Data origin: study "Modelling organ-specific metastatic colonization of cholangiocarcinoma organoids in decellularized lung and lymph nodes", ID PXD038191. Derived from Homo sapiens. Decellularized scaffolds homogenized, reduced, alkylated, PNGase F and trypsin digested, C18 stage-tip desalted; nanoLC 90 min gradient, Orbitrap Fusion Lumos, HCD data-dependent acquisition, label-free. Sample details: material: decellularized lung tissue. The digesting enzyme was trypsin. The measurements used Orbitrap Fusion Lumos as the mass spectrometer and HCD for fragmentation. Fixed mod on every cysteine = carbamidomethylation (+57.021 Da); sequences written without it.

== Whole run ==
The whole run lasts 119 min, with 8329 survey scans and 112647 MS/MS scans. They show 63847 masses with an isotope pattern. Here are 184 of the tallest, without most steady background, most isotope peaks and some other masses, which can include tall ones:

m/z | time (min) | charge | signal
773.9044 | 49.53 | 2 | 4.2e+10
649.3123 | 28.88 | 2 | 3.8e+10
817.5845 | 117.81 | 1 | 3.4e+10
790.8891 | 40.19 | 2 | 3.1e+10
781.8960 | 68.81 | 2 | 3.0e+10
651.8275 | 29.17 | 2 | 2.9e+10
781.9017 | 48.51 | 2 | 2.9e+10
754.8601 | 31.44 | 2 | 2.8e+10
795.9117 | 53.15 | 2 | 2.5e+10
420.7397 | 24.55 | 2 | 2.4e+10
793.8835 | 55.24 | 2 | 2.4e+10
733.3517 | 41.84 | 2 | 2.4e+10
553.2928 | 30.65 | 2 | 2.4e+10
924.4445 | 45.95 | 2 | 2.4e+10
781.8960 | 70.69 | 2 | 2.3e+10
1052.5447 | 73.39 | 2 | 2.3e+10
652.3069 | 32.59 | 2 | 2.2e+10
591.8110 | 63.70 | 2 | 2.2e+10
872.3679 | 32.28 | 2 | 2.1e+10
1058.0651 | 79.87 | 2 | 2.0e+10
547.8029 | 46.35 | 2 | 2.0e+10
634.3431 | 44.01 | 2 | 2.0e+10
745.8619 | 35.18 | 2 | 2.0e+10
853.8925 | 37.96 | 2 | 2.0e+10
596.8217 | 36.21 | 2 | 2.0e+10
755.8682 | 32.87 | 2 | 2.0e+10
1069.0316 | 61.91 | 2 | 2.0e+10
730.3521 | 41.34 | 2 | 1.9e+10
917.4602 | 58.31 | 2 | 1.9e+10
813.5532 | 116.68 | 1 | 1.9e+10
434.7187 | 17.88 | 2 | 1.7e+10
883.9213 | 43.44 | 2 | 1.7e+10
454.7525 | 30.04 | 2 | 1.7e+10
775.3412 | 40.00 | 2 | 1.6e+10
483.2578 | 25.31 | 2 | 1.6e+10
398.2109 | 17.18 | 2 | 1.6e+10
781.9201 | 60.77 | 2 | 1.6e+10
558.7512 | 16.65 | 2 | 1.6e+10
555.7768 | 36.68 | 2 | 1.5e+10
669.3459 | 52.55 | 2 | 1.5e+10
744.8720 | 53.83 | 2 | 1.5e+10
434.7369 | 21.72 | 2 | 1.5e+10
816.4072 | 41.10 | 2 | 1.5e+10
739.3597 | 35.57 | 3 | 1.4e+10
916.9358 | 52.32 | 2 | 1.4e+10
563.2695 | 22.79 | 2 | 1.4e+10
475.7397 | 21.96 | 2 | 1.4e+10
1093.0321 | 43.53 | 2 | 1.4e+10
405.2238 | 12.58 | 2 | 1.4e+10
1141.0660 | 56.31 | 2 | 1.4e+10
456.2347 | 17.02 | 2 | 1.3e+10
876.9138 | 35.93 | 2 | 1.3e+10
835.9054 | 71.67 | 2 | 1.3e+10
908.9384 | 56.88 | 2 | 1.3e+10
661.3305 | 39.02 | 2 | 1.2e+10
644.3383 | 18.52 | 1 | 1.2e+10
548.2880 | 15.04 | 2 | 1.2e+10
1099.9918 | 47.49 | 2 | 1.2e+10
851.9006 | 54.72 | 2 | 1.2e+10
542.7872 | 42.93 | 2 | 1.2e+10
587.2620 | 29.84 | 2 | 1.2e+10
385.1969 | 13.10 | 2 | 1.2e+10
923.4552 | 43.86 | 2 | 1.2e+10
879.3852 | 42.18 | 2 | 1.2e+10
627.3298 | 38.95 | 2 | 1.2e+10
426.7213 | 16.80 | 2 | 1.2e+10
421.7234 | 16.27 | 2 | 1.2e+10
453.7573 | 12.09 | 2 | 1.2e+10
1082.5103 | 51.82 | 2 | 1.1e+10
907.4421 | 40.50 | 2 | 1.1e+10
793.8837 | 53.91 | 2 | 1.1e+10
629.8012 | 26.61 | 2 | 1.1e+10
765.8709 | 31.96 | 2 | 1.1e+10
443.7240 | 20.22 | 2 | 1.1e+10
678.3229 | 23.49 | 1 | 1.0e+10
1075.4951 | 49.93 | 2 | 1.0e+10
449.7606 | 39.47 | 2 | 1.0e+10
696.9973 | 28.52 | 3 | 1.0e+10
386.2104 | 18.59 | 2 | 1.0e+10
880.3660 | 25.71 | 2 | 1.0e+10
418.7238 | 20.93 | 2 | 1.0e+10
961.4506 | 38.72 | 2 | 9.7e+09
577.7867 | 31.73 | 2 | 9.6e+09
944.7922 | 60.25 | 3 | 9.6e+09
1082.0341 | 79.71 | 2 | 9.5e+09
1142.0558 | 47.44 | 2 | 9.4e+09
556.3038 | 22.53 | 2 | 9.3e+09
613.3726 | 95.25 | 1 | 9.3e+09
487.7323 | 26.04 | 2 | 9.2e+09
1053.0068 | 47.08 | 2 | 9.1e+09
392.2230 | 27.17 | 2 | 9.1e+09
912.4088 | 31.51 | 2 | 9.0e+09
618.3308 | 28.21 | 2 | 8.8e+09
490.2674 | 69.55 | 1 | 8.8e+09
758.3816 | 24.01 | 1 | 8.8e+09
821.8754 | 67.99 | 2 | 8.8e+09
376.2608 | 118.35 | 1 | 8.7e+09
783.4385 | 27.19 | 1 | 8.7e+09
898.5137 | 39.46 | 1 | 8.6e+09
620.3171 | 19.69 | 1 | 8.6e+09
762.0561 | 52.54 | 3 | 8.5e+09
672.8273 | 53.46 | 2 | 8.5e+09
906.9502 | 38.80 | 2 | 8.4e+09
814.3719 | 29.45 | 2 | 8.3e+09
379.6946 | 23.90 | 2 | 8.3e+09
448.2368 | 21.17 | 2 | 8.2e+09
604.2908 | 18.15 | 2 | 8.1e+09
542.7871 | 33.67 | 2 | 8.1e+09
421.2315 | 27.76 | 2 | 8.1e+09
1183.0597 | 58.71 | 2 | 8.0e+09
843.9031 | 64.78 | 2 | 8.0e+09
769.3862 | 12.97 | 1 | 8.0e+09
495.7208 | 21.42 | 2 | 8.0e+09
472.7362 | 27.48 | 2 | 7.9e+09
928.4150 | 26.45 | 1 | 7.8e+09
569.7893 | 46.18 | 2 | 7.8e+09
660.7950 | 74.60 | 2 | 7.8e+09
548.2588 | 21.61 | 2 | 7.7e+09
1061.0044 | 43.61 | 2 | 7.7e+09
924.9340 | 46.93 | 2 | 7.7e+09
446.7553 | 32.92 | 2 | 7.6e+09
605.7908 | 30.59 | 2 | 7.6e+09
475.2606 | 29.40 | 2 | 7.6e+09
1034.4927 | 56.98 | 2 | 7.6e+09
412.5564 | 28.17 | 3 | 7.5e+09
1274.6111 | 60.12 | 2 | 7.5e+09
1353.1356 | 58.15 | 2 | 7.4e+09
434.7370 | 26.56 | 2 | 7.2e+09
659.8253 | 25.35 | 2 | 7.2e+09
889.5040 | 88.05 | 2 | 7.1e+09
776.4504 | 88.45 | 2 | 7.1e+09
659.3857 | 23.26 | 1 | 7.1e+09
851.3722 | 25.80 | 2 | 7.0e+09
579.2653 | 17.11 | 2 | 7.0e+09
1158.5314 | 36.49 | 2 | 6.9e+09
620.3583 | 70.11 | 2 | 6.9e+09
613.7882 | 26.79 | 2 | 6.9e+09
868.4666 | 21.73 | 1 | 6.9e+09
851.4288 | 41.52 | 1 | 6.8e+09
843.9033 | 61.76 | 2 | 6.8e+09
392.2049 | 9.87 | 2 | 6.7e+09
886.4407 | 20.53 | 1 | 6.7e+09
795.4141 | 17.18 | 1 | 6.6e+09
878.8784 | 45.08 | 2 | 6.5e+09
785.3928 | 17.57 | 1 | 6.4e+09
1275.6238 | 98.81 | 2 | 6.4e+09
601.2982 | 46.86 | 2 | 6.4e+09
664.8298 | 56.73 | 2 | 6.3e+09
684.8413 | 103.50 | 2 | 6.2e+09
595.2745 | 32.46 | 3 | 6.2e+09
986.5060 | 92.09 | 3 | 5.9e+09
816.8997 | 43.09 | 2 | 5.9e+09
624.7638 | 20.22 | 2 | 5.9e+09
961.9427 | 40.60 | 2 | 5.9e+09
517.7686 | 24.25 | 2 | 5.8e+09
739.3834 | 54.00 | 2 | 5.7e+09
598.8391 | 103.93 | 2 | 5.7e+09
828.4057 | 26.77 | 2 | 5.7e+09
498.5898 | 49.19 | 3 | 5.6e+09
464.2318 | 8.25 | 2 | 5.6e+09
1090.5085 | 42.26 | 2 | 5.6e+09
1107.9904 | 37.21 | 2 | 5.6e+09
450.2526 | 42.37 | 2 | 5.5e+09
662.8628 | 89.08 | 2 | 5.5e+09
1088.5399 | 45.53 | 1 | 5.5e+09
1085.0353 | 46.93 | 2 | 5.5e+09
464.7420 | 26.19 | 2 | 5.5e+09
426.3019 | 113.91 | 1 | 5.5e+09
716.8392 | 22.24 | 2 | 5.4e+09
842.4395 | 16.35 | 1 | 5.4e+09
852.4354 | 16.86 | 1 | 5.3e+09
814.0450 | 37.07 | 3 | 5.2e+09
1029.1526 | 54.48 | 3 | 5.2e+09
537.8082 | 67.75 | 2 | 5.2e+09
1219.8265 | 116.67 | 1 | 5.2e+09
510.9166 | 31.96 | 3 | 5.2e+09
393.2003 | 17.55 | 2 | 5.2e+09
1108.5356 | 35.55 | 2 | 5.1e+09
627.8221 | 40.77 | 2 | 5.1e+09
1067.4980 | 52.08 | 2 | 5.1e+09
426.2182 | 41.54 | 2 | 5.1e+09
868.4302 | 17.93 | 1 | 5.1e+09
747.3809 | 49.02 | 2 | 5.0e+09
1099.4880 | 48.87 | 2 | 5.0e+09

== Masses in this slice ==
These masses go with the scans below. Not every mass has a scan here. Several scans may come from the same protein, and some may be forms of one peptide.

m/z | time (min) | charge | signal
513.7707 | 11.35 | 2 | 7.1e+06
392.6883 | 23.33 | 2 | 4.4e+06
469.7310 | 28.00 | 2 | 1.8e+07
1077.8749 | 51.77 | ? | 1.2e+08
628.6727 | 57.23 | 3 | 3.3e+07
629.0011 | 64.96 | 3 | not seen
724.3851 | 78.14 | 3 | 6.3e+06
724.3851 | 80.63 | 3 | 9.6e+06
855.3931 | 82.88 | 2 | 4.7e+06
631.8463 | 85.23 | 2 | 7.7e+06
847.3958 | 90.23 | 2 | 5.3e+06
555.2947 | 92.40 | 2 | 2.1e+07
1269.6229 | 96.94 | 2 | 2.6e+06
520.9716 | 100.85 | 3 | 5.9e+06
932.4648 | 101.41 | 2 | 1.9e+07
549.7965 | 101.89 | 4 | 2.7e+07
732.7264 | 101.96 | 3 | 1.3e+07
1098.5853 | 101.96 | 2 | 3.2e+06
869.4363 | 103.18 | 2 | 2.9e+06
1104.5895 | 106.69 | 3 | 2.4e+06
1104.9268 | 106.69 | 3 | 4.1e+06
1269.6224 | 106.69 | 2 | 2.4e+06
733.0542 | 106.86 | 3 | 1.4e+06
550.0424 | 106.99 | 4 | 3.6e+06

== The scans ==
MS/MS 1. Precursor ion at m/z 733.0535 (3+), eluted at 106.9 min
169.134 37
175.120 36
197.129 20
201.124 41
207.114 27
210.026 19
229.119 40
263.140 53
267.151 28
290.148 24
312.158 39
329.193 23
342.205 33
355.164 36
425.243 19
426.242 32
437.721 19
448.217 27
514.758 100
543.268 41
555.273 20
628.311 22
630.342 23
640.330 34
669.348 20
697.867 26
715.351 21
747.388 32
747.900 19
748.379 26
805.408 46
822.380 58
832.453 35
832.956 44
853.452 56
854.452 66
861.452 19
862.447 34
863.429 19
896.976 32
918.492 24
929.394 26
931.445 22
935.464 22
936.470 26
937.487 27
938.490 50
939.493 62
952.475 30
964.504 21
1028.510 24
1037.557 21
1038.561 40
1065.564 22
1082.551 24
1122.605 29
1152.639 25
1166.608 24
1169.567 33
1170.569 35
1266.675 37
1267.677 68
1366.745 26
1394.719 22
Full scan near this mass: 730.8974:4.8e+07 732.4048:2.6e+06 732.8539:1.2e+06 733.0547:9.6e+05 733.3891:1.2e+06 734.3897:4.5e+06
Best candidate: LGSFEGLVN(+0.98)LTFIHLQHN(+0.98)R
Confidence: high
Source protein: Lumican (LUM, P51884)
Matched peaks:
175.120  y1
290.148  y2
555.273  y4
697.867  y11++
747.388  y12++
805.408  y6
832.453  y14++
832.956  y14++ M+1
896.976  y15++
918.492  y7
1065.564  y8
1166.608  y9
1394.719  y11

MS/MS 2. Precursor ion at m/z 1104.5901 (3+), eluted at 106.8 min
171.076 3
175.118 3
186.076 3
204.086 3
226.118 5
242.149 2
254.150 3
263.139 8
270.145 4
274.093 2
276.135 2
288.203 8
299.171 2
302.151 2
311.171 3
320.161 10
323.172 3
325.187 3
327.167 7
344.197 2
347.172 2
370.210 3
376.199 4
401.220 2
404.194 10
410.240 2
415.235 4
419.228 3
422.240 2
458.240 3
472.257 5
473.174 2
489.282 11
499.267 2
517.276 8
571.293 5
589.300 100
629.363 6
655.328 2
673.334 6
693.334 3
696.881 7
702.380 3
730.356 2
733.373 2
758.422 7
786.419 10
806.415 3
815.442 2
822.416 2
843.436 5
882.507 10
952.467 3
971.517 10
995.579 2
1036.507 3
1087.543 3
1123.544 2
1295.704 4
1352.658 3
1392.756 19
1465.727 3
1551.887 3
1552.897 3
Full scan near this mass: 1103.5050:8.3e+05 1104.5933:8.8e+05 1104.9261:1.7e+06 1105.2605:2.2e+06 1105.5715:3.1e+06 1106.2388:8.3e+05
Best candidate: AANLHGELTESTQLLILDPPQVPTQLEDIR
Confidence: high
Source protein: ADAMTS-like protein 1 (ADAMTSL1, Q8N6G6)
Matched peaks:
175.118  y1
288.203  y2
347.172  b7++
370.210  b4
693.334  b7
696.881  y12++
733.373  b14++
806.415  b8
971.517  y8
1036.507  b10
1123.544  b11
1295.704  y11
1352.658  b13
1392.756  y12
1465.727  b14

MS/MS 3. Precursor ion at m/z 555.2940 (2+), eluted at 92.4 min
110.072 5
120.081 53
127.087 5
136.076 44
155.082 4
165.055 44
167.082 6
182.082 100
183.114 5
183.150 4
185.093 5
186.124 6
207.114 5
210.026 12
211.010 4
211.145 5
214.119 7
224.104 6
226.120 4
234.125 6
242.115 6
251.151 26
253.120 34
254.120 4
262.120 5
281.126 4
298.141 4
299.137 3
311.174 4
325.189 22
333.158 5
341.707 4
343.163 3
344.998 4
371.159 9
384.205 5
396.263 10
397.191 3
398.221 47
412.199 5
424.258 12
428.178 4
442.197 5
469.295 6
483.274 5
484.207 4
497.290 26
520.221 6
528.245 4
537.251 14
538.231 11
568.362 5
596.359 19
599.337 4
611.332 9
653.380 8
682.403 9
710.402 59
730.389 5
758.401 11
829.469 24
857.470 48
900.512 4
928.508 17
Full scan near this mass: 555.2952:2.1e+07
Best candidate: LHFVVGGFAY
Confidence: very high
Source protein: ADAMTS-like protein 1 (ADAMTSL1, Q8N6G6)
Matched peaks:
110.072  imm H
120.081  imm F
136.076  imm Y
182.082  y1
214.119  VGG internal
251.151  b2
253.120  y2
262.120  GGF internal
333.158  GGFA internal
384.205  HFV internal
398.221  b3
469.295  a4
483.274  HFVV internal
497.290  b4
568.362  a5
596.359  b5
653.380  b6
682.403  a7
710.402  b7
857.470  b8
900.512  a9
928.508  b9

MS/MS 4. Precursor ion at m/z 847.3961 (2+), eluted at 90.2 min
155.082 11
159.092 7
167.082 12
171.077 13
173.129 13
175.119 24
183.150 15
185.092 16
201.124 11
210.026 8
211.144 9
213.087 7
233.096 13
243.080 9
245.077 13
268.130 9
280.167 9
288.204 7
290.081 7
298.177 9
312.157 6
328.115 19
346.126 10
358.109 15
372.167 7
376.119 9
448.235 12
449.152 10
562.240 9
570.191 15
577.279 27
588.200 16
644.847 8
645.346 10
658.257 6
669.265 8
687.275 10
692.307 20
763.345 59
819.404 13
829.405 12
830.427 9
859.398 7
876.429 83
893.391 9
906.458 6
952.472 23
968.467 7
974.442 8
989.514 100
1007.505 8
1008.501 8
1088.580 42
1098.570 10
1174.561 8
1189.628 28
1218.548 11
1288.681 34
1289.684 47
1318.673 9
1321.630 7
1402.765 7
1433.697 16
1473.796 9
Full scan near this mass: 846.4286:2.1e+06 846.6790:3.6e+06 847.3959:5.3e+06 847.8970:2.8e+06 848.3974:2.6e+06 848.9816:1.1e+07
Best candidate: EMN(+0.98)ETVILADELCR
Confidence: very high
Source protein: ADAMTS-like protein 1 (ADAMTSL1, Q8N6G6)
Matched peaks:
173.129  TV-CO internal
175.119  y1
201.124  TV internal
233.096  a2
243.080  b2-H2O
245.077  N(+0.98)E internal
328.115  N(+0.98)ET-H2O internal
346.126  N(+0.98)ET internal
358.109  b3-H2O
376.119  b3
448.235  y3
577.279  y4
588.200  b5-H2O
692.307  y5
763.345  y6
859.398  y7-NH3
876.429  y7
989.514  y8
1088.580  y9
1189.628  y10
1318.673  y11
1433.697  y12

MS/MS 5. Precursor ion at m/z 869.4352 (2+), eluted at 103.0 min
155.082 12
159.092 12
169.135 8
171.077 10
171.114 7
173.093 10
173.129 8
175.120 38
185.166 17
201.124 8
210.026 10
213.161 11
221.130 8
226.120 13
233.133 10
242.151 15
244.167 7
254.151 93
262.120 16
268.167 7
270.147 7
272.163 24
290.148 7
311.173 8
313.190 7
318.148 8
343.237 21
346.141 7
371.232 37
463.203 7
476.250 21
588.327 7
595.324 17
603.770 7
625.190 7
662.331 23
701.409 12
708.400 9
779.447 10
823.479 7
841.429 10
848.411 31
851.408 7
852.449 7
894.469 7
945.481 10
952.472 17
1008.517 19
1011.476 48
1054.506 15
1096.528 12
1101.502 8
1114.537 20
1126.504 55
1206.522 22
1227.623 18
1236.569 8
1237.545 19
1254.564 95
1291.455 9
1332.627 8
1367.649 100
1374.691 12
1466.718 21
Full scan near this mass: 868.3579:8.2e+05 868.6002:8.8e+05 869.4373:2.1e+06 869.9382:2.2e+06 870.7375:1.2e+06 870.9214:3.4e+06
Best candidate: ASLVIQDYWWSVDR
Confidence: very high
Source protein: ADAMTS-like protein 1 (ADAMTSL1, Q8N6G6)
Matched peaks:
159.092  imm W
173.129  SL-CO internal
175.120  y1
185.166  LV-CO internal
201.124  SL internal
213.161  LV internal
242.151  IQ internal
244.167  a3
254.151  b3-H2O
272.163  b3
290.148  y2
343.237  a4
371.232  b4
476.250  y4
662.331  y5
848.411  y6
1011.476  y7
1126.504  y8
1237.545  y9-NH3
1254.564  y9
1332.627  b11-NH3
1367.649  y10
1466.718  y11

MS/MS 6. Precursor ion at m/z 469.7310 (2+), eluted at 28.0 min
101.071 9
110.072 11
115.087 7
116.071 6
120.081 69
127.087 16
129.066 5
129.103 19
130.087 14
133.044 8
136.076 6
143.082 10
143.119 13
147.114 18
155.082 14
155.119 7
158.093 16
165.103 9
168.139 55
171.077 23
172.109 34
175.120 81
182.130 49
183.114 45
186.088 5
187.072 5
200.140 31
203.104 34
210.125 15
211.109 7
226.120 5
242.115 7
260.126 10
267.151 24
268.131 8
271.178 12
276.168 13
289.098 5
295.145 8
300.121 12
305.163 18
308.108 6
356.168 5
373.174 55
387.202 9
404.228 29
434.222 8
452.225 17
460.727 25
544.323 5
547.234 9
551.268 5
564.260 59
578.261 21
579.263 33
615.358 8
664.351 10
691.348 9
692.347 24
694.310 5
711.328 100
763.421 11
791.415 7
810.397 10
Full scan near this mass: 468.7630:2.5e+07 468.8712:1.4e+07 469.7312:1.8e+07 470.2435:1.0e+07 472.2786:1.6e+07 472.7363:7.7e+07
Best candidate: QVFCQTR
Confidence: very high
Source protein: ADAMTS-like protein 1 (ADAMTSL1, Q8N6G6)
Matched peaks:
101.071  a1
120.081  imm F
133.044  imm C(cam)
158.093  y1-NH3
175.120  y1
200.140  a2
210.125  b2-H2O
211.109  b2-NH3
276.168  y2
356.168  y5++
387.202  y3-NH3
404.228  y3
460.727  parent-H2O++
547.234  y4-NH3
564.260  y4
711.328  y5
810.397  y6

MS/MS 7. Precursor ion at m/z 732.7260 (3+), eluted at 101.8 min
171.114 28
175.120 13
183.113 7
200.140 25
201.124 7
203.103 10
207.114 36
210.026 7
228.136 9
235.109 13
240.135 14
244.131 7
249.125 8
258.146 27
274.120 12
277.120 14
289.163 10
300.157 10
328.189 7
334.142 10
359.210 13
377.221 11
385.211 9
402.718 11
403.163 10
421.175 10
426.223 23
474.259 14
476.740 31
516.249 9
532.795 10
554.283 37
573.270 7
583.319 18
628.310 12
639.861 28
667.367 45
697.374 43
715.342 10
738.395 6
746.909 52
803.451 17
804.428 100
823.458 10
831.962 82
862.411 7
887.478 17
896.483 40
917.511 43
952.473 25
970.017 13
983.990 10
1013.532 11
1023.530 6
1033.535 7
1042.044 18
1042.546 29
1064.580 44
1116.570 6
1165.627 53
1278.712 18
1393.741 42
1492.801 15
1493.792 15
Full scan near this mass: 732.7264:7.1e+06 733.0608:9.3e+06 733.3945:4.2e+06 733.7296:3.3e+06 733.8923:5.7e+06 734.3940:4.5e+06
Compared with scan 1, the neutral mass is about 0.98 Da lighter. Recurring here: scan 1's y1. Shifted by that mass: that scan's y2 to 289.163, y4 to 554.283, y6 to 804.428, y7 to 917.511, y8 to 1064.580.
Best candidate: LGSFEGLVN(+0.98)LTFIHLQHNR
Confidence: very high
Source protein: Lumican (LUM, P51884)
Matched peaks:
171.114  b2
175.120  y1
207.114  SF-CO internal
235.109  SF internal
240.135  b3-H2O
249.125  TF internal
258.146  b3
277.120  FE internal
289.163  y2
300.157  EGL internal
328.189  LVN(+0.98) internal
334.142  FEG internal
385.211  GLVN(+0.98) internal
402.718  y6++
421.175  GSFE internal
426.223  y3
516.249  b5-H2O
532.795  y8++
554.283  y4
573.270  b6-H2O
583.319  y9++
639.861  y10++
667.367  y5
697.374  y11++
738.395  y12-NH3++
746.909  y12++
803.451  y13++
804.428  y6
831.962  y14++
887.478  y15-H2O++
896.483  y15++
917.511  y7
970.017  y16++
1013.532  y17++
1033.535  y18-NH3++
1042.044  y18++
1042.546  y18++ M+1
1064.580  y8
1165.627  y9
1278.712  y10
1393.741  y11
1492.801  y12
1493.792  y12 M+1

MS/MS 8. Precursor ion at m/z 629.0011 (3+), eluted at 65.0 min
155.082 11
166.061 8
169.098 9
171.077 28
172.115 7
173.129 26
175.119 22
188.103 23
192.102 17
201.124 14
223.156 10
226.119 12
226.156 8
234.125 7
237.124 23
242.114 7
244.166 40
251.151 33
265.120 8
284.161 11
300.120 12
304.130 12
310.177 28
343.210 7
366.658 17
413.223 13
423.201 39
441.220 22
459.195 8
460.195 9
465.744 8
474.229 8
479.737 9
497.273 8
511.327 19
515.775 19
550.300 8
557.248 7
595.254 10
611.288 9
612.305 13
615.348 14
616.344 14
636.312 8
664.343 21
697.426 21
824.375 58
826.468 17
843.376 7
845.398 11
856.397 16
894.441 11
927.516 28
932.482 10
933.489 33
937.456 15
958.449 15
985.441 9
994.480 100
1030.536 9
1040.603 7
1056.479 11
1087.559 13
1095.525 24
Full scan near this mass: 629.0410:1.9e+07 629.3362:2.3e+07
Best candidate: LHINHN(+0.98)N(+0.98)LTESVGPLPK
Confidence: low
Other possibilities: LHIN(+0.98)HNN(+0.98)LTESVGPLPK (very low); LHIN(+0.98)HN(+0.98)NLTESVGPLPK (very low)
Source protein: Lumican (LUM, P51884)
Matched peaks, taking the likeliest candidate:
223.156  a2
226.156  y2-H2O
244.166  y2
251.151  b2
423.201  b7++
479.737  b8++
511.327  y5
697.426  y7
826.468  y8
845.398  b7
927.516  y9
1040.603  y10

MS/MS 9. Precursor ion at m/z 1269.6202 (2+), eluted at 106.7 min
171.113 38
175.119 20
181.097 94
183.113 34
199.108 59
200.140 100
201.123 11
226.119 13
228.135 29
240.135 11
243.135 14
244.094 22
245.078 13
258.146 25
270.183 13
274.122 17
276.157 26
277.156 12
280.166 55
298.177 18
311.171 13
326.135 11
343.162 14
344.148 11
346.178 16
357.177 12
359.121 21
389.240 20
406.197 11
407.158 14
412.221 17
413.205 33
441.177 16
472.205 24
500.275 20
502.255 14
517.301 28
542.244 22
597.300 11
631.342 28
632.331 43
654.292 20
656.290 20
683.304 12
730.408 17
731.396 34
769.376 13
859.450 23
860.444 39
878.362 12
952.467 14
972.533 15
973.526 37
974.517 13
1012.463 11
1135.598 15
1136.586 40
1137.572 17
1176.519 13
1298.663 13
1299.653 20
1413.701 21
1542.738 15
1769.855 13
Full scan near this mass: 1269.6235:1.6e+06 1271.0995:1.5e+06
Best candidate: NIPTVN(+0.98)ENLENYYLEVN(+0.98)QLEK
Confidence: high
Other possibilities: N(+0.98)IPTVNENLENYYLEVN(+0.98)QLEK (very low)
Source protein: Lumican (LUM, P51884)
Matched peaks, taking the likeliest candidate:
200.140  a2
228.135  b2
258.146  y2-H2O
276.157  y2
280.166  PTV-H2O internal
298.177  PTV internal
326.135  VN(+0.98)E-H2O internal
343.162  VN(+0.98)Q internal
344.148  VN(+0.98)E internal
357.177  ENL internal
359.121  N(+0.98)EN internal
389.240  y3
406.197  YLE internal
407.158  ENY internal
413.205  PTVN(+0.98) internal
441.177  NYY internal
472.205  N(+0.98)ENL internal
500.275  y4-NH3
517.301  y4
542.244  PTVN(+0.98)E internal
632.331  y5
656.290  PTVN(+0.98)EN internal
731.396  y6
769.376  b7
860.444  y7
973.526  y8
1136.586  y9
1299.653  y10
1413.701  y11
1542.738  y12
1769.855  y14

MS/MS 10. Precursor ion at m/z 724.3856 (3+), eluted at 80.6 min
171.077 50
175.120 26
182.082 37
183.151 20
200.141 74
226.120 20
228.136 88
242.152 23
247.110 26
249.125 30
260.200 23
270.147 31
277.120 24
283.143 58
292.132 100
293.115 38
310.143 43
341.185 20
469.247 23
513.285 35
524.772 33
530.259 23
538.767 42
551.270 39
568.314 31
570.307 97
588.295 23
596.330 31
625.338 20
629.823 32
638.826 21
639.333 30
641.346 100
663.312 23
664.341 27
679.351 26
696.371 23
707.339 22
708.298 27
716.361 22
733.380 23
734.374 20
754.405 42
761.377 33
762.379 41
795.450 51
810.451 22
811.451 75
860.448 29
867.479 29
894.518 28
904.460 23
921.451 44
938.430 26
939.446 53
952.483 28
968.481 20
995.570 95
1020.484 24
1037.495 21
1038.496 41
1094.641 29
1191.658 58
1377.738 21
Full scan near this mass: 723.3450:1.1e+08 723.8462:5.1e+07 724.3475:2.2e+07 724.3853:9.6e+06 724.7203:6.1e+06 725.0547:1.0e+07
Best candidate: DGQHLISSTHVTVAPFGYLK isolated at M+1
Confidence: high
Source protein: ADAMTS-like protein 1 (ADAMTSL1, Q8N6G6)
Matched peaks:
260.200  y2
530.259  b10-NH3++
538.767  b10++
551.270  b5
588.295  b11++
629.823  b12-H2O++
638.826  b12++
639.333  b12++ M+1
664.341  b6
679.351  b13-H2O++
733.380  b7-H2O
795.450  y7
810.451  y15++
894.518  y8
921.451  b9-H2O
995.570  y9
1094.641  y10

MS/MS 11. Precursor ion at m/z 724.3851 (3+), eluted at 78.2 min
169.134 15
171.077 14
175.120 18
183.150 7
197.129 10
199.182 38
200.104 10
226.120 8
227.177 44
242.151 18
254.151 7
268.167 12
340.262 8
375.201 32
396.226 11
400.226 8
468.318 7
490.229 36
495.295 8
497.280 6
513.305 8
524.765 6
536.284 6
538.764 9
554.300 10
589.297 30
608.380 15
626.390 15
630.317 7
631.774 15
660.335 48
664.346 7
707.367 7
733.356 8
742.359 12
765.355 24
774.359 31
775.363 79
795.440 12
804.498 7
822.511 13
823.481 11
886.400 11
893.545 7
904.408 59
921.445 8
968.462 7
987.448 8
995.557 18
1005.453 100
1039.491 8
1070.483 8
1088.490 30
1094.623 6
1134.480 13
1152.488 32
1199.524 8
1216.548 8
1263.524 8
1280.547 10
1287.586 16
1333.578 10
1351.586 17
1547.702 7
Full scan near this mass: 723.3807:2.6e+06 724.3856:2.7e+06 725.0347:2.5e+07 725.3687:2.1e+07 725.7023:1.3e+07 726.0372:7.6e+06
Best candidate: DGQHLISSTHVTVAPFGYLK isolated at M+1
Confidence: low
Source protein: ADAMTS-like protein 1 (ADAMTSL1, Q8N6G6), if the peptide is right
Matched peaks:
538.764  b10++
664.346  b6
707.367  y6-NH3
733.356  b7-H2O
795.440  y7
921.445  b9-H2O
995.557  y9
1094.623  y10

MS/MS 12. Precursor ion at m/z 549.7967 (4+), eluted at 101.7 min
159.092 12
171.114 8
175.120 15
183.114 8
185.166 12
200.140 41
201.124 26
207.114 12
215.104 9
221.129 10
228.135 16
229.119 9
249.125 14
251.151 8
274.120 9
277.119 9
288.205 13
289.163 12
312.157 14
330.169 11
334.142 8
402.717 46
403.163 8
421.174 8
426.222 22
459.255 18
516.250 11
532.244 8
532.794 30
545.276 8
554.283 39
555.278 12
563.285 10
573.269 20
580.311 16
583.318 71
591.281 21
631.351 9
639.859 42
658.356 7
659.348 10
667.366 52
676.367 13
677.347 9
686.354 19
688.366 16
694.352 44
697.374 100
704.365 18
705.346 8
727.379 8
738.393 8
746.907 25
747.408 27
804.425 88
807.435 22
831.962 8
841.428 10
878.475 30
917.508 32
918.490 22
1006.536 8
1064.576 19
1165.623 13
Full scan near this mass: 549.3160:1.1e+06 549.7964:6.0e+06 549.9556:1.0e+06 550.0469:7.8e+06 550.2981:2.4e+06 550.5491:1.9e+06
Same neutral mass as scan 7, in a different charge state and at about the same time. The peaks in common include that scan's y8, y8++, y9, y9++, y10++, y11++, y12++ and y14++.
Best candidate: LGSFEGLVN(+0.98)LTFIHLQHNR
Confidence: very high
Source protein: Lumican (LUM, P51884)
Matched peaks:
171.114  b2
175.120  y1
201.124  N(+0.98)L-CO internal
215.104  VN(+0.98) internal
221.129  TF-CO internal
229.119  N(+0.98)L internal
249.125  TF internal
251.151  IH internal
277.119  FE internal
289.163  y2
312.157  N(+0.98)LT-H2O internal
330.169  N(+0.98)LT internal
334.142  FEG internal
402.717  y6++
421.174  GSFE internal
426.222  y3
459.255  y7++
516.250  b5-H2O
532.794  y8++
554.283  y4
563.285  a6
573.269  b6-H2O
583.318  y9++
591.281  b6
631.351  y10-NH3++
639.859  y10++
667.366  y5
676.367  a7
686.354  b7-H2O
688.366  y11-H2O++
697.374  y11++
704.365  b7
738.393  y12-NH3++
746.907  y12++
747.408  y12++ M+1
804.425  y6
831.962  y14++
917.508  y7
1064.576  y8
1165.623  y9

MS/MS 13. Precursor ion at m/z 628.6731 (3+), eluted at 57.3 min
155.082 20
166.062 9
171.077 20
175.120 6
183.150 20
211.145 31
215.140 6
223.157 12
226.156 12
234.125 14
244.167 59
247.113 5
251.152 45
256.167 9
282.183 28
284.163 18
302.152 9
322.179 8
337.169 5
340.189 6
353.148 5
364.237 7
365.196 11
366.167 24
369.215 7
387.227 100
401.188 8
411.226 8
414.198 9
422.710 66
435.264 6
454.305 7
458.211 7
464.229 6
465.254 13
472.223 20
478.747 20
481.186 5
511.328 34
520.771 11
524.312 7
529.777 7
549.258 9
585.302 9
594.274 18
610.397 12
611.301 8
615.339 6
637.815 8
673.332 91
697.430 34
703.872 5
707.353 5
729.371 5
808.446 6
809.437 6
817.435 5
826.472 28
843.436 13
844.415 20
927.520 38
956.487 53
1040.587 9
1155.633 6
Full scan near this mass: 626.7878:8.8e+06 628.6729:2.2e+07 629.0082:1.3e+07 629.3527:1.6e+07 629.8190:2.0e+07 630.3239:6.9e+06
Best candidate: LHINHNN(+0.98)LTESVGPLPK
Confidence: very high
Source protein: Lumican (LUM, P51884)
Matched peaks:
155.082  GP internal
183.150  PL-CO internal
211.145  PL internal
215.140  LT internal
223.157  a2
226.156  y2-H2O
244.167  y2
251.152  b2
256.167  y5++
364.237  b3
365.196  b6++
414.198  b7-NH3++
422.710  b7++
454.305  y4
481.186  NHNN(+0.98) internal
511.328  y5
520.771  b9-H2O++
529.777  b9++
610.397  y6
615.339  b5
637.815  b11++
697.430  y7
703.872  y13++
707.353  b13-NH3++
817.435  y15++
826.472  y8
844.415  b7
927.520  y9
1155.633  y11

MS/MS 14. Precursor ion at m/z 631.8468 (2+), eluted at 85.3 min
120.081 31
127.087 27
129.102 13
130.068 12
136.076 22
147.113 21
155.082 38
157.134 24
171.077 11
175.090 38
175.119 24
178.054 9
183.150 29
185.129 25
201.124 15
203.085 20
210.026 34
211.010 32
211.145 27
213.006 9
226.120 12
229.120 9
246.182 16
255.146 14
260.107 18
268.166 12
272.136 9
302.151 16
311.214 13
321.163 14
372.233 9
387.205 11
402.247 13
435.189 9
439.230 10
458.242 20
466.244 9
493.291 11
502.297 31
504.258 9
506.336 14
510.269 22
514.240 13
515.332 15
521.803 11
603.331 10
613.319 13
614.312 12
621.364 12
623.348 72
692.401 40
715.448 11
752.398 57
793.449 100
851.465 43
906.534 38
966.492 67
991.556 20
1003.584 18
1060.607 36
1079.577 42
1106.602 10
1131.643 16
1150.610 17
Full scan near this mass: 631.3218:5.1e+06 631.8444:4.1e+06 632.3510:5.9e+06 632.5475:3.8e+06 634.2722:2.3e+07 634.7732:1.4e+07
Best candidate: MAGPLTADFIVK
Confidence: very high
Source protein: ADAMTS-like protein 1 (ADAMTSL1, Q8N6G6)
Matched peaks:
120.081  imm F
129.102  y1-H2O
147.113  y1
175.090  a2
203.085  b2
226.120  AGP internal
246.182  y2
260.107  b3
268.166  GPL internal
435.189  TADF internal
493.291  y9-H2O++
502.297  y9++
506.336  y4
521.803  y10-H2O++
621.364  y5
692.401  y6
793.449  y7
906.534  y8
1003.584  y9
1060.607  y10
1131.643  y11

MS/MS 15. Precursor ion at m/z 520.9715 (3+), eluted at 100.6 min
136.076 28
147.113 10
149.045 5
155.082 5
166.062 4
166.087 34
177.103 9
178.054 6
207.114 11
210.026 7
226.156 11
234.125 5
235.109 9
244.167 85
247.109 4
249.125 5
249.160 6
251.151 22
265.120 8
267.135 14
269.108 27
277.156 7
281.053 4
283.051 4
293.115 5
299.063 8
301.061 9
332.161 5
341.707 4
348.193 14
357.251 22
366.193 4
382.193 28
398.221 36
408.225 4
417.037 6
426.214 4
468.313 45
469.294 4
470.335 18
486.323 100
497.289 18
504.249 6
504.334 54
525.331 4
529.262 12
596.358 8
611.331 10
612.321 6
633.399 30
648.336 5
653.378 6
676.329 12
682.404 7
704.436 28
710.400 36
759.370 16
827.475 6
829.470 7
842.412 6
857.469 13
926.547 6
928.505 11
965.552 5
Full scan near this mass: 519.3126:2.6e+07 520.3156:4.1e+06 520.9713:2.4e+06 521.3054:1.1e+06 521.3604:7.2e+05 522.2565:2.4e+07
Against scan 3, the neutral mass is about 451.32 Da heavier. The peaks in common include scan 3's b2, b3, b4, b5, b6, b7, b8 and b9. Moved by the same mass: that scan's y1 to 633.399 (y5 here), y2 to 704.436 (y6 here).
Best candidate: LHFVVGGFAYLLPK
Confidence: very high
Source protein: ADAMTS-like protein 1 (ADAMTSL1, Q8N6G6)
Matched peaks:
136.076  imm Y
147.113  y1
226.156  y2-H2O
244.167  y2
251.151  b2
348.193  AYL internal
357.251  y3
398.221  b3
469.294  a4
470.335  y4
497.289  b4
596.358  b5
633.399  y5
653.378  b6
682.404  a7
704.436  y6
710.400  b7
829.470  a8
857.469  b8
928.505  b9
965.552  y9

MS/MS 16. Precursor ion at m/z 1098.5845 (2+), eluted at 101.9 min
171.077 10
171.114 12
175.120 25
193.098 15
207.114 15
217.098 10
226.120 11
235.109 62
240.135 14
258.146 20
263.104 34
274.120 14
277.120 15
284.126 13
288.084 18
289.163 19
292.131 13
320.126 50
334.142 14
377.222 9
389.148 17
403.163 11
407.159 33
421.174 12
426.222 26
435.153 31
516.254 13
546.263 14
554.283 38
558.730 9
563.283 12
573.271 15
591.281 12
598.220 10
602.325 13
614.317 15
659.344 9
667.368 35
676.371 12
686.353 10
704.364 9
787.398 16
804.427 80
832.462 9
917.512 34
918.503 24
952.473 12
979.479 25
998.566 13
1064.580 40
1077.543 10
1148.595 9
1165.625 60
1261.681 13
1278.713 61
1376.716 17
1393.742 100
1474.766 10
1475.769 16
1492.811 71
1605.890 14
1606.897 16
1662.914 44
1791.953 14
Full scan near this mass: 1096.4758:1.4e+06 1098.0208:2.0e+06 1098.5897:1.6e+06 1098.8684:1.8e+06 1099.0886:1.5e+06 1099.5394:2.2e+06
Same neutral mass as scan 7, in a different charge state and at about the same time. Recurring here: that scan's y5, y6, y7, y8, y9, y10, y11 and y12.
Best candidate: LGSFEGLVN(+0.98)LTFIHLQHNR
Confidence: very high
Source protein: Lumican (LUM, P51884)
Matched peaks:
171.114  b2
175.120  y1
207.114  SF-CO internal
217.098  SF-H2O internal
235.109  SF internal
240.135  b3-H2O
258.146  b3
274.120  GSF-H2O internal
277.120  FE internal
289.163  y2
292.131  GSF internal
334.142  FEG internal
421.174  GSFE internal
426.222  y3
554.283  y4
563.283  a6
573.271  b6-H2O
591.281  b6
667.368  y5
676.371  a7
686.353  b7-H2O
704.364  b7
787.398  y6-NH3
804.427  y6
917.512  y7
1064.580  y8
1148.595  y9-NH3
1165.625  y9
1261.681  y10-NH3
1278.713  y10
1376.716  y11-NH3
1393.742  y11
1492.811  y12
1605.890  y13
1606.897  y13 M+1
1662.914  y14
1791.953  y15

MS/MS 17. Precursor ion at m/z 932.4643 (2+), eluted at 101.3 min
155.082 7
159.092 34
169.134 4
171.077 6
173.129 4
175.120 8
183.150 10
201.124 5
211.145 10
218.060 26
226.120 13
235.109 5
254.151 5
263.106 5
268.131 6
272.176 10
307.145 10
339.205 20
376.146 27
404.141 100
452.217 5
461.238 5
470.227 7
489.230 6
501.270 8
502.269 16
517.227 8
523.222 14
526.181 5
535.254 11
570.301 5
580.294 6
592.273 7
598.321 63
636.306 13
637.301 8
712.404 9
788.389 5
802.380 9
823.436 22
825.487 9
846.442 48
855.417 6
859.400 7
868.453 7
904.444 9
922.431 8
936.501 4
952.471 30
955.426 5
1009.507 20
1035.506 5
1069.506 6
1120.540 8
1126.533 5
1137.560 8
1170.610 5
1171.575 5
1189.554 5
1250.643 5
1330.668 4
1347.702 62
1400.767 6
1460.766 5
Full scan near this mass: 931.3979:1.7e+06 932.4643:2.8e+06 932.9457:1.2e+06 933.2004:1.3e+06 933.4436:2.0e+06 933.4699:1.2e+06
Best candidate: CGWIPIQYPIISECK
Confidence: very high
Source protein: Noggin (NOG, Q13253)
Matched peaks:
159.092  imm W
173.129  IS-CO internal
183.150  IP-CO internal
201.124  IS internal
211.145  IP internal
218.060  b2
307.145  y2
339.205  PIQ internal
376.146  a3
404.141  b3
489.230  a4
502.269  PIQY internal
517.227  b4
523.222  y4
636.306  y5
712.404  PIQYPI internal
846.442  y7
855.417  b7
1009.507  y8
1120.540  y9-NH3
1137.560  y9
1250.643  y10
1330.668  y11-NH3
1347.702  y11

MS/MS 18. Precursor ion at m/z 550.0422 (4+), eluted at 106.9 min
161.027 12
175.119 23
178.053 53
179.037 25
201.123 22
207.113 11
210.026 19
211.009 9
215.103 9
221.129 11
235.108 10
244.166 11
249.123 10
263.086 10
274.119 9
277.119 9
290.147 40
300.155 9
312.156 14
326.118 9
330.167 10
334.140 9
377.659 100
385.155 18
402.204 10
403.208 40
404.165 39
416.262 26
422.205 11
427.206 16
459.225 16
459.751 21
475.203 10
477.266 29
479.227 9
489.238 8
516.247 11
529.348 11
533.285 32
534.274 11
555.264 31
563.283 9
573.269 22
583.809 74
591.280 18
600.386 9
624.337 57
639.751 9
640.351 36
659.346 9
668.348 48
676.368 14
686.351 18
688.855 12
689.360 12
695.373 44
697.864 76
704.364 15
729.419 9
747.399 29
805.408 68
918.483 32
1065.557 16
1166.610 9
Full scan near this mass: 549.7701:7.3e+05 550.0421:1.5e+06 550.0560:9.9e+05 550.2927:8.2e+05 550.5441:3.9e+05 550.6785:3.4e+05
The same neutral mass as scan 1, in a different charge state and at about the same time. The peaks in common include that scan's y1, y2, y4, y6, y8, y9, y11++ and y12++.
Best candidate: LGSFEGLVN(+0.98)LTFIHLQHN(+0.98)R
Confidence: very high
Source protein: Lumican (LUM, P51884)
Matched peaks:
175.119  y1
207.113  SF-CO internal
215.103  VN(+0.98) internal
221.129  TF-CO internal
235.108  SF internal
249.123  TF internal
277.119  FE internal
290.147  y2
300.155  EGL internal
312.156  N(+0.98)LT-H2O internal
330.167  N(+0.98)LT internal
334.140  FEG internal
403.208  y6++
427.206  y3
459.751  y7++
516.247  b5-H2O
533.285  y8++
555.264  y4
563.283  a6
573.269  b6-H2O
583.809  y9++
591.280  b6
640.351  y10++
668.348  y5
676.368  a7
686.351  b7-H2O
688.855  y11-H2O++
689.360  y11-H2O++ M+1
697.864  y11++
704.364  b7
747.399  y12++
805.408  y6
1065.557  y8
1166.610  y9

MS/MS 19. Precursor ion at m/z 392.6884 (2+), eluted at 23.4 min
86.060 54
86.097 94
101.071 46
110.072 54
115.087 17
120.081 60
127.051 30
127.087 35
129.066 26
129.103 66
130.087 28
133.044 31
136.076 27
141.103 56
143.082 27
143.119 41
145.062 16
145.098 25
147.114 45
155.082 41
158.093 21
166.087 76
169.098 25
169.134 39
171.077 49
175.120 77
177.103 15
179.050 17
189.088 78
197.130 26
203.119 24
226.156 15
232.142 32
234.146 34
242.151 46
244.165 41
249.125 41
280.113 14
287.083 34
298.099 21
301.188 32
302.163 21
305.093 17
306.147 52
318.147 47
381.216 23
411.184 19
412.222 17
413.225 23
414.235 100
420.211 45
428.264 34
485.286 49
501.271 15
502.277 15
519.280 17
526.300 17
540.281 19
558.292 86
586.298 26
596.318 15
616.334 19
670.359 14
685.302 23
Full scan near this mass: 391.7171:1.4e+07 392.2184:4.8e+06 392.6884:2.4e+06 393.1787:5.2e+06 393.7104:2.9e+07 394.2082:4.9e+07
Best candidate: VGSCFSK
Confidence: high
Source protein: Noggin (NOG, Q13253)
Matched peaks:
120.081  imm F
129.103  a2
130.087  y1-NH3
133.044  imm C(cam)
147.114  y1
234.146  y2
381.216  y3
685.302  y6

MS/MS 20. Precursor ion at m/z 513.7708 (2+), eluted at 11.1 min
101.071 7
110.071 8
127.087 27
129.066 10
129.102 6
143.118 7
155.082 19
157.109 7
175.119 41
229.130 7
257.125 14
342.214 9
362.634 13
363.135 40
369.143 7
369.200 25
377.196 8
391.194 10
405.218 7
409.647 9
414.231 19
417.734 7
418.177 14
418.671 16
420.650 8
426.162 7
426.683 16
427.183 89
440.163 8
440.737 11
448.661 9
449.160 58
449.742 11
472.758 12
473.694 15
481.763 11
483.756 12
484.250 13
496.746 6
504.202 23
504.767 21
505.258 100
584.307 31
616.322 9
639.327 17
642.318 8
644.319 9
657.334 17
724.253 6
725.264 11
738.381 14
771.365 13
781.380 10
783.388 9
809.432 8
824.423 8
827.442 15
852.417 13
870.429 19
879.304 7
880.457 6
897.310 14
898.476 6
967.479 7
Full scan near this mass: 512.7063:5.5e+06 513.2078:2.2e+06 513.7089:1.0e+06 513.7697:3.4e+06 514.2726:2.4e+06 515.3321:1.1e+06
Best candidate: RVECVHAR
Confidence: very high
Source protein: ADAMTS-like protein 1 (ADAMTSL1, Q8N6G6)
Matched peaks:
110.071  imm H
157.109  y1-H2O
175.119  y1
229.130  y2-NH3
391.194  b6++
504.767  parent-H2O++
505.258  parent-NH3++
616.322  a5
642.318  y5
644.319  b5
771.365  y6
781.380  b6
824.423  a7
852.417  b7
870.429  y7

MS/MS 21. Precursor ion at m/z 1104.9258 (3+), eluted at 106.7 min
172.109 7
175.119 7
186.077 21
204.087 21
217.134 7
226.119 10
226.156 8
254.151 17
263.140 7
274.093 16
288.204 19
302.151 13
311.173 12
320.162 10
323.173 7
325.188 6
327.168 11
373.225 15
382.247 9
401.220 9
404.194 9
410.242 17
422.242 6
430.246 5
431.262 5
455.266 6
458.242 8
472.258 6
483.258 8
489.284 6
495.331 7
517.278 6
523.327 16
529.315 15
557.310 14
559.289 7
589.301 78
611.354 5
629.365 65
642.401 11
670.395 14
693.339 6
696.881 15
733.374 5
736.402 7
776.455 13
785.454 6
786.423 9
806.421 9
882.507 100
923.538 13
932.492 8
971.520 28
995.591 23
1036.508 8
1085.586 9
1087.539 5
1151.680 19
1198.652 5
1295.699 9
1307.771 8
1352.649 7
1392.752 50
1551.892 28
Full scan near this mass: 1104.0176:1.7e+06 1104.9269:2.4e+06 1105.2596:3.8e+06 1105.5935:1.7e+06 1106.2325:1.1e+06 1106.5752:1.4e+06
Best candidate: AANLHGELTESTQLLILDPPQVPTQLEDIR isolated at M+1
Confidence: high
Source protein: ADAMTS-like protein 1 (ADAMTSL1, Q8N6G6)
Matched peaks:
175.119  y1
288.204  y2
693.339  b7
696.881  y12++
733.374  b14++
806.421  b8
971.520  y8
1036.508  b10
1198.652  y10
1295.699  y11
1352.649  b13
1392.752  y12

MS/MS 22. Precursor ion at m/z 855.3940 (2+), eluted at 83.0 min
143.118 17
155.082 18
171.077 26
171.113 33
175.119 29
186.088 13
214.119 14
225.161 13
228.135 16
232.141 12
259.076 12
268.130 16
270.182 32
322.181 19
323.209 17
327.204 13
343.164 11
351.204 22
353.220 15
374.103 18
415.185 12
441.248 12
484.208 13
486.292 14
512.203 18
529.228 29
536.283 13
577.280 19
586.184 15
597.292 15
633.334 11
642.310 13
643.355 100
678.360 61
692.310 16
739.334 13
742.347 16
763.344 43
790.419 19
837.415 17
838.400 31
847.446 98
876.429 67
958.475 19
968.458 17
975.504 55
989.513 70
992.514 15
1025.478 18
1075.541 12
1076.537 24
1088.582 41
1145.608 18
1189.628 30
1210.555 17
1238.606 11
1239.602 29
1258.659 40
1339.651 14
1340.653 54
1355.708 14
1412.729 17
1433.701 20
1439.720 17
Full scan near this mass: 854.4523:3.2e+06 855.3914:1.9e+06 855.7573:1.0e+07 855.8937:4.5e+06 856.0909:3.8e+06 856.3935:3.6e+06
Compared with scan 4, this peptide measures about 16.00 Da heavier. Shared peaks include scan 4's y4, y5, y6, y7, y8, y9, y10 and y12.
Best candidate: EM(+15.99)N(+0.98)ETVILADELCR
Confidence: high
Source protein: ADAMTS-like protein 1 (ADAMTSL1, Q8N6G6)
Matched peaks:
175.119  y1
259.076  b2-H2O
374.103  b3-H2O
536.283  y9-NH3++
577.280  y4
692.310  y5
763.344  y6
876.429  y7
989.513  y8
1088.582  y9
1189.628  y10
1433.701  y12

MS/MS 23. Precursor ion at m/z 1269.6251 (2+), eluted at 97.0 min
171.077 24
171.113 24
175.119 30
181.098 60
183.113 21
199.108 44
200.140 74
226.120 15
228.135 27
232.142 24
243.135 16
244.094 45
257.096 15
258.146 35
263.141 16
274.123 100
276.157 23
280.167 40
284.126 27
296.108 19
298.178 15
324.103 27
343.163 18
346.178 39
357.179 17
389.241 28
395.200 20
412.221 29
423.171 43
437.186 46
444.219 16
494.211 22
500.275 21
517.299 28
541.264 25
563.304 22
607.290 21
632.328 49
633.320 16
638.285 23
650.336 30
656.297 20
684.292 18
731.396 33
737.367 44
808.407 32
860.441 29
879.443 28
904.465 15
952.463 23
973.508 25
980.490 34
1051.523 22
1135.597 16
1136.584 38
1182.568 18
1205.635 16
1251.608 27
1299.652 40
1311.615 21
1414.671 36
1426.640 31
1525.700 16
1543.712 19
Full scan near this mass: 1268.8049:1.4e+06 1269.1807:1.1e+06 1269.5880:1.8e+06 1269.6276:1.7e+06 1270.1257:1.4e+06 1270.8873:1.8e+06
The same precursor as scan 9, but 10 min earlier. A modification may sit on another residue here, which would move the fragments between the two sites. Recurring here: scan 9's y2, y3, y4, y5, y6, y7, y9 and y10.
Best candidate: NIPTVNENLEN(+0.98)YYLEVN(+0.98)QLEK
Confidence: very high
Source protein: Lumican (LUM, P51884)
Matched peaks:
200.140  a2
228.135  b2
258.146  y2-H2O
276.157  y2
280.167  PTV-H2O internal
298.178  PTV internal
343.163  VNE internal
357.179  ENL internal
389.241  y3
412.221  PTVN internal
500.275  y4-NH3
517.299  y4
541.264  PTVNE internal
632.328  y5
650.336  y10++
731.396  y6
860.441  y7
1136.584  y9
1299.652  y10
1414.671  y11
1525.700  y12-H2O
1543.712  y12

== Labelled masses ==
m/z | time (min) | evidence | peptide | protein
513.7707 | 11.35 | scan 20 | RVECVHAR | ADAMTSL1
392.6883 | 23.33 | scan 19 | VGSCFSK | NOG
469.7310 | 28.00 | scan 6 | QVFCQTR | ADAMTSL1
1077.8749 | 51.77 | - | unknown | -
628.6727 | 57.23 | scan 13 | LHINHNN(+0.98)LTESVGPLPK | LUM
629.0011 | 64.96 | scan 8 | LHINHN(+0.98)N(+0.98)LTESVGPLPK (site uncertain) | LUM
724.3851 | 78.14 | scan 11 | DGQHLISSTHVTVAPFGYLK isolated at M+1 (uncertain) | ADAMTSL1, if the peptide is right
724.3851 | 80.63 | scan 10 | DGQHLISSTHVTVAPFGYLK isolated at M+1 | ADAMTSL1
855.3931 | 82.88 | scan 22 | EM(+15.99)N(+0.98)ETVILADELCR | ADAMTSL1
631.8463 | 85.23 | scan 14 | MAGPLTADFIVK | ADAMTSL1
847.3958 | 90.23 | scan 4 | EMN(+0.98)ETVILADELCR | ADAMTSL1
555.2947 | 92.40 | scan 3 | LHFVVGGFAY | ADAMTSL1
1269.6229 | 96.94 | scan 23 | NIPTVNENLEN(+0.98)YYLEVN(+0.98)QLEK | LUM
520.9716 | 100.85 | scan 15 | LHFVVGGFAYLLPK | ADAMTSL1
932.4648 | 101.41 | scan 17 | CGWIPIQYPIISECK | NOG
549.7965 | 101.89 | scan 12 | LGSFEGLVN(+0.98)LTFIHLQHNR | LUM
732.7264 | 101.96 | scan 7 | LGSFEGLVN(+0.98)LTFIHLQHNR | LUM
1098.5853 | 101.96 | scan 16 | LGSFEGLVN(+0.98)LTFIHLQHNR | LUM
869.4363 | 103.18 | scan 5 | ASLVIQDYWWSVDR | ADAMTSL1
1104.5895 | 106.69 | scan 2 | AANLHGELTESTQLLILDPPQVPTQLEDIR | ADAMTSL1
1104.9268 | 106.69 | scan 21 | AANLHGELTESTQLLILDPPQVPTQLEDIR isolated at M+1 | ADAMTSL1
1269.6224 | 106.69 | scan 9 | NIPTVN(+0.98)ENLENYYLEVN(+0.98)QLEK (site uncertain) | LUM
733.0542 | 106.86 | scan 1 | LGSFEGLVN(+0.98)LTFIHLQHN(+0.98)R | LUM
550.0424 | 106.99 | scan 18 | LGSFEGLVN(+0.98)LTFIHLQHN(+0.98)R | LUM

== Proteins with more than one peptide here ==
- Scans 1, 7, 8, 9, 12, 13, 16, 18 and 23: 3 peptides of Lumican (LUM, P51884). These scans cover residues 121-137, 152-170 and 268-288 of its 338 residues.
- Scans 2, 3, 4, 5, 6, 10, 14, 15, 20, 21 and 22: 9 peptides of ADAMTS-like protein 1 (ADAMTSL1, Q8N6G6). These scans cover residues 267-278, 700-713, 879-892, 914-933, 1355-1384, 1482-1495, 1633-1639 and 1691-1698 of its 1762 residues. Scan 11 may belong here too.
- Scans 17 and 19: 2 peptides of Noggin (NOG, Q13253). These scans cover residues 175-181 and 215-229 of its 232 residues.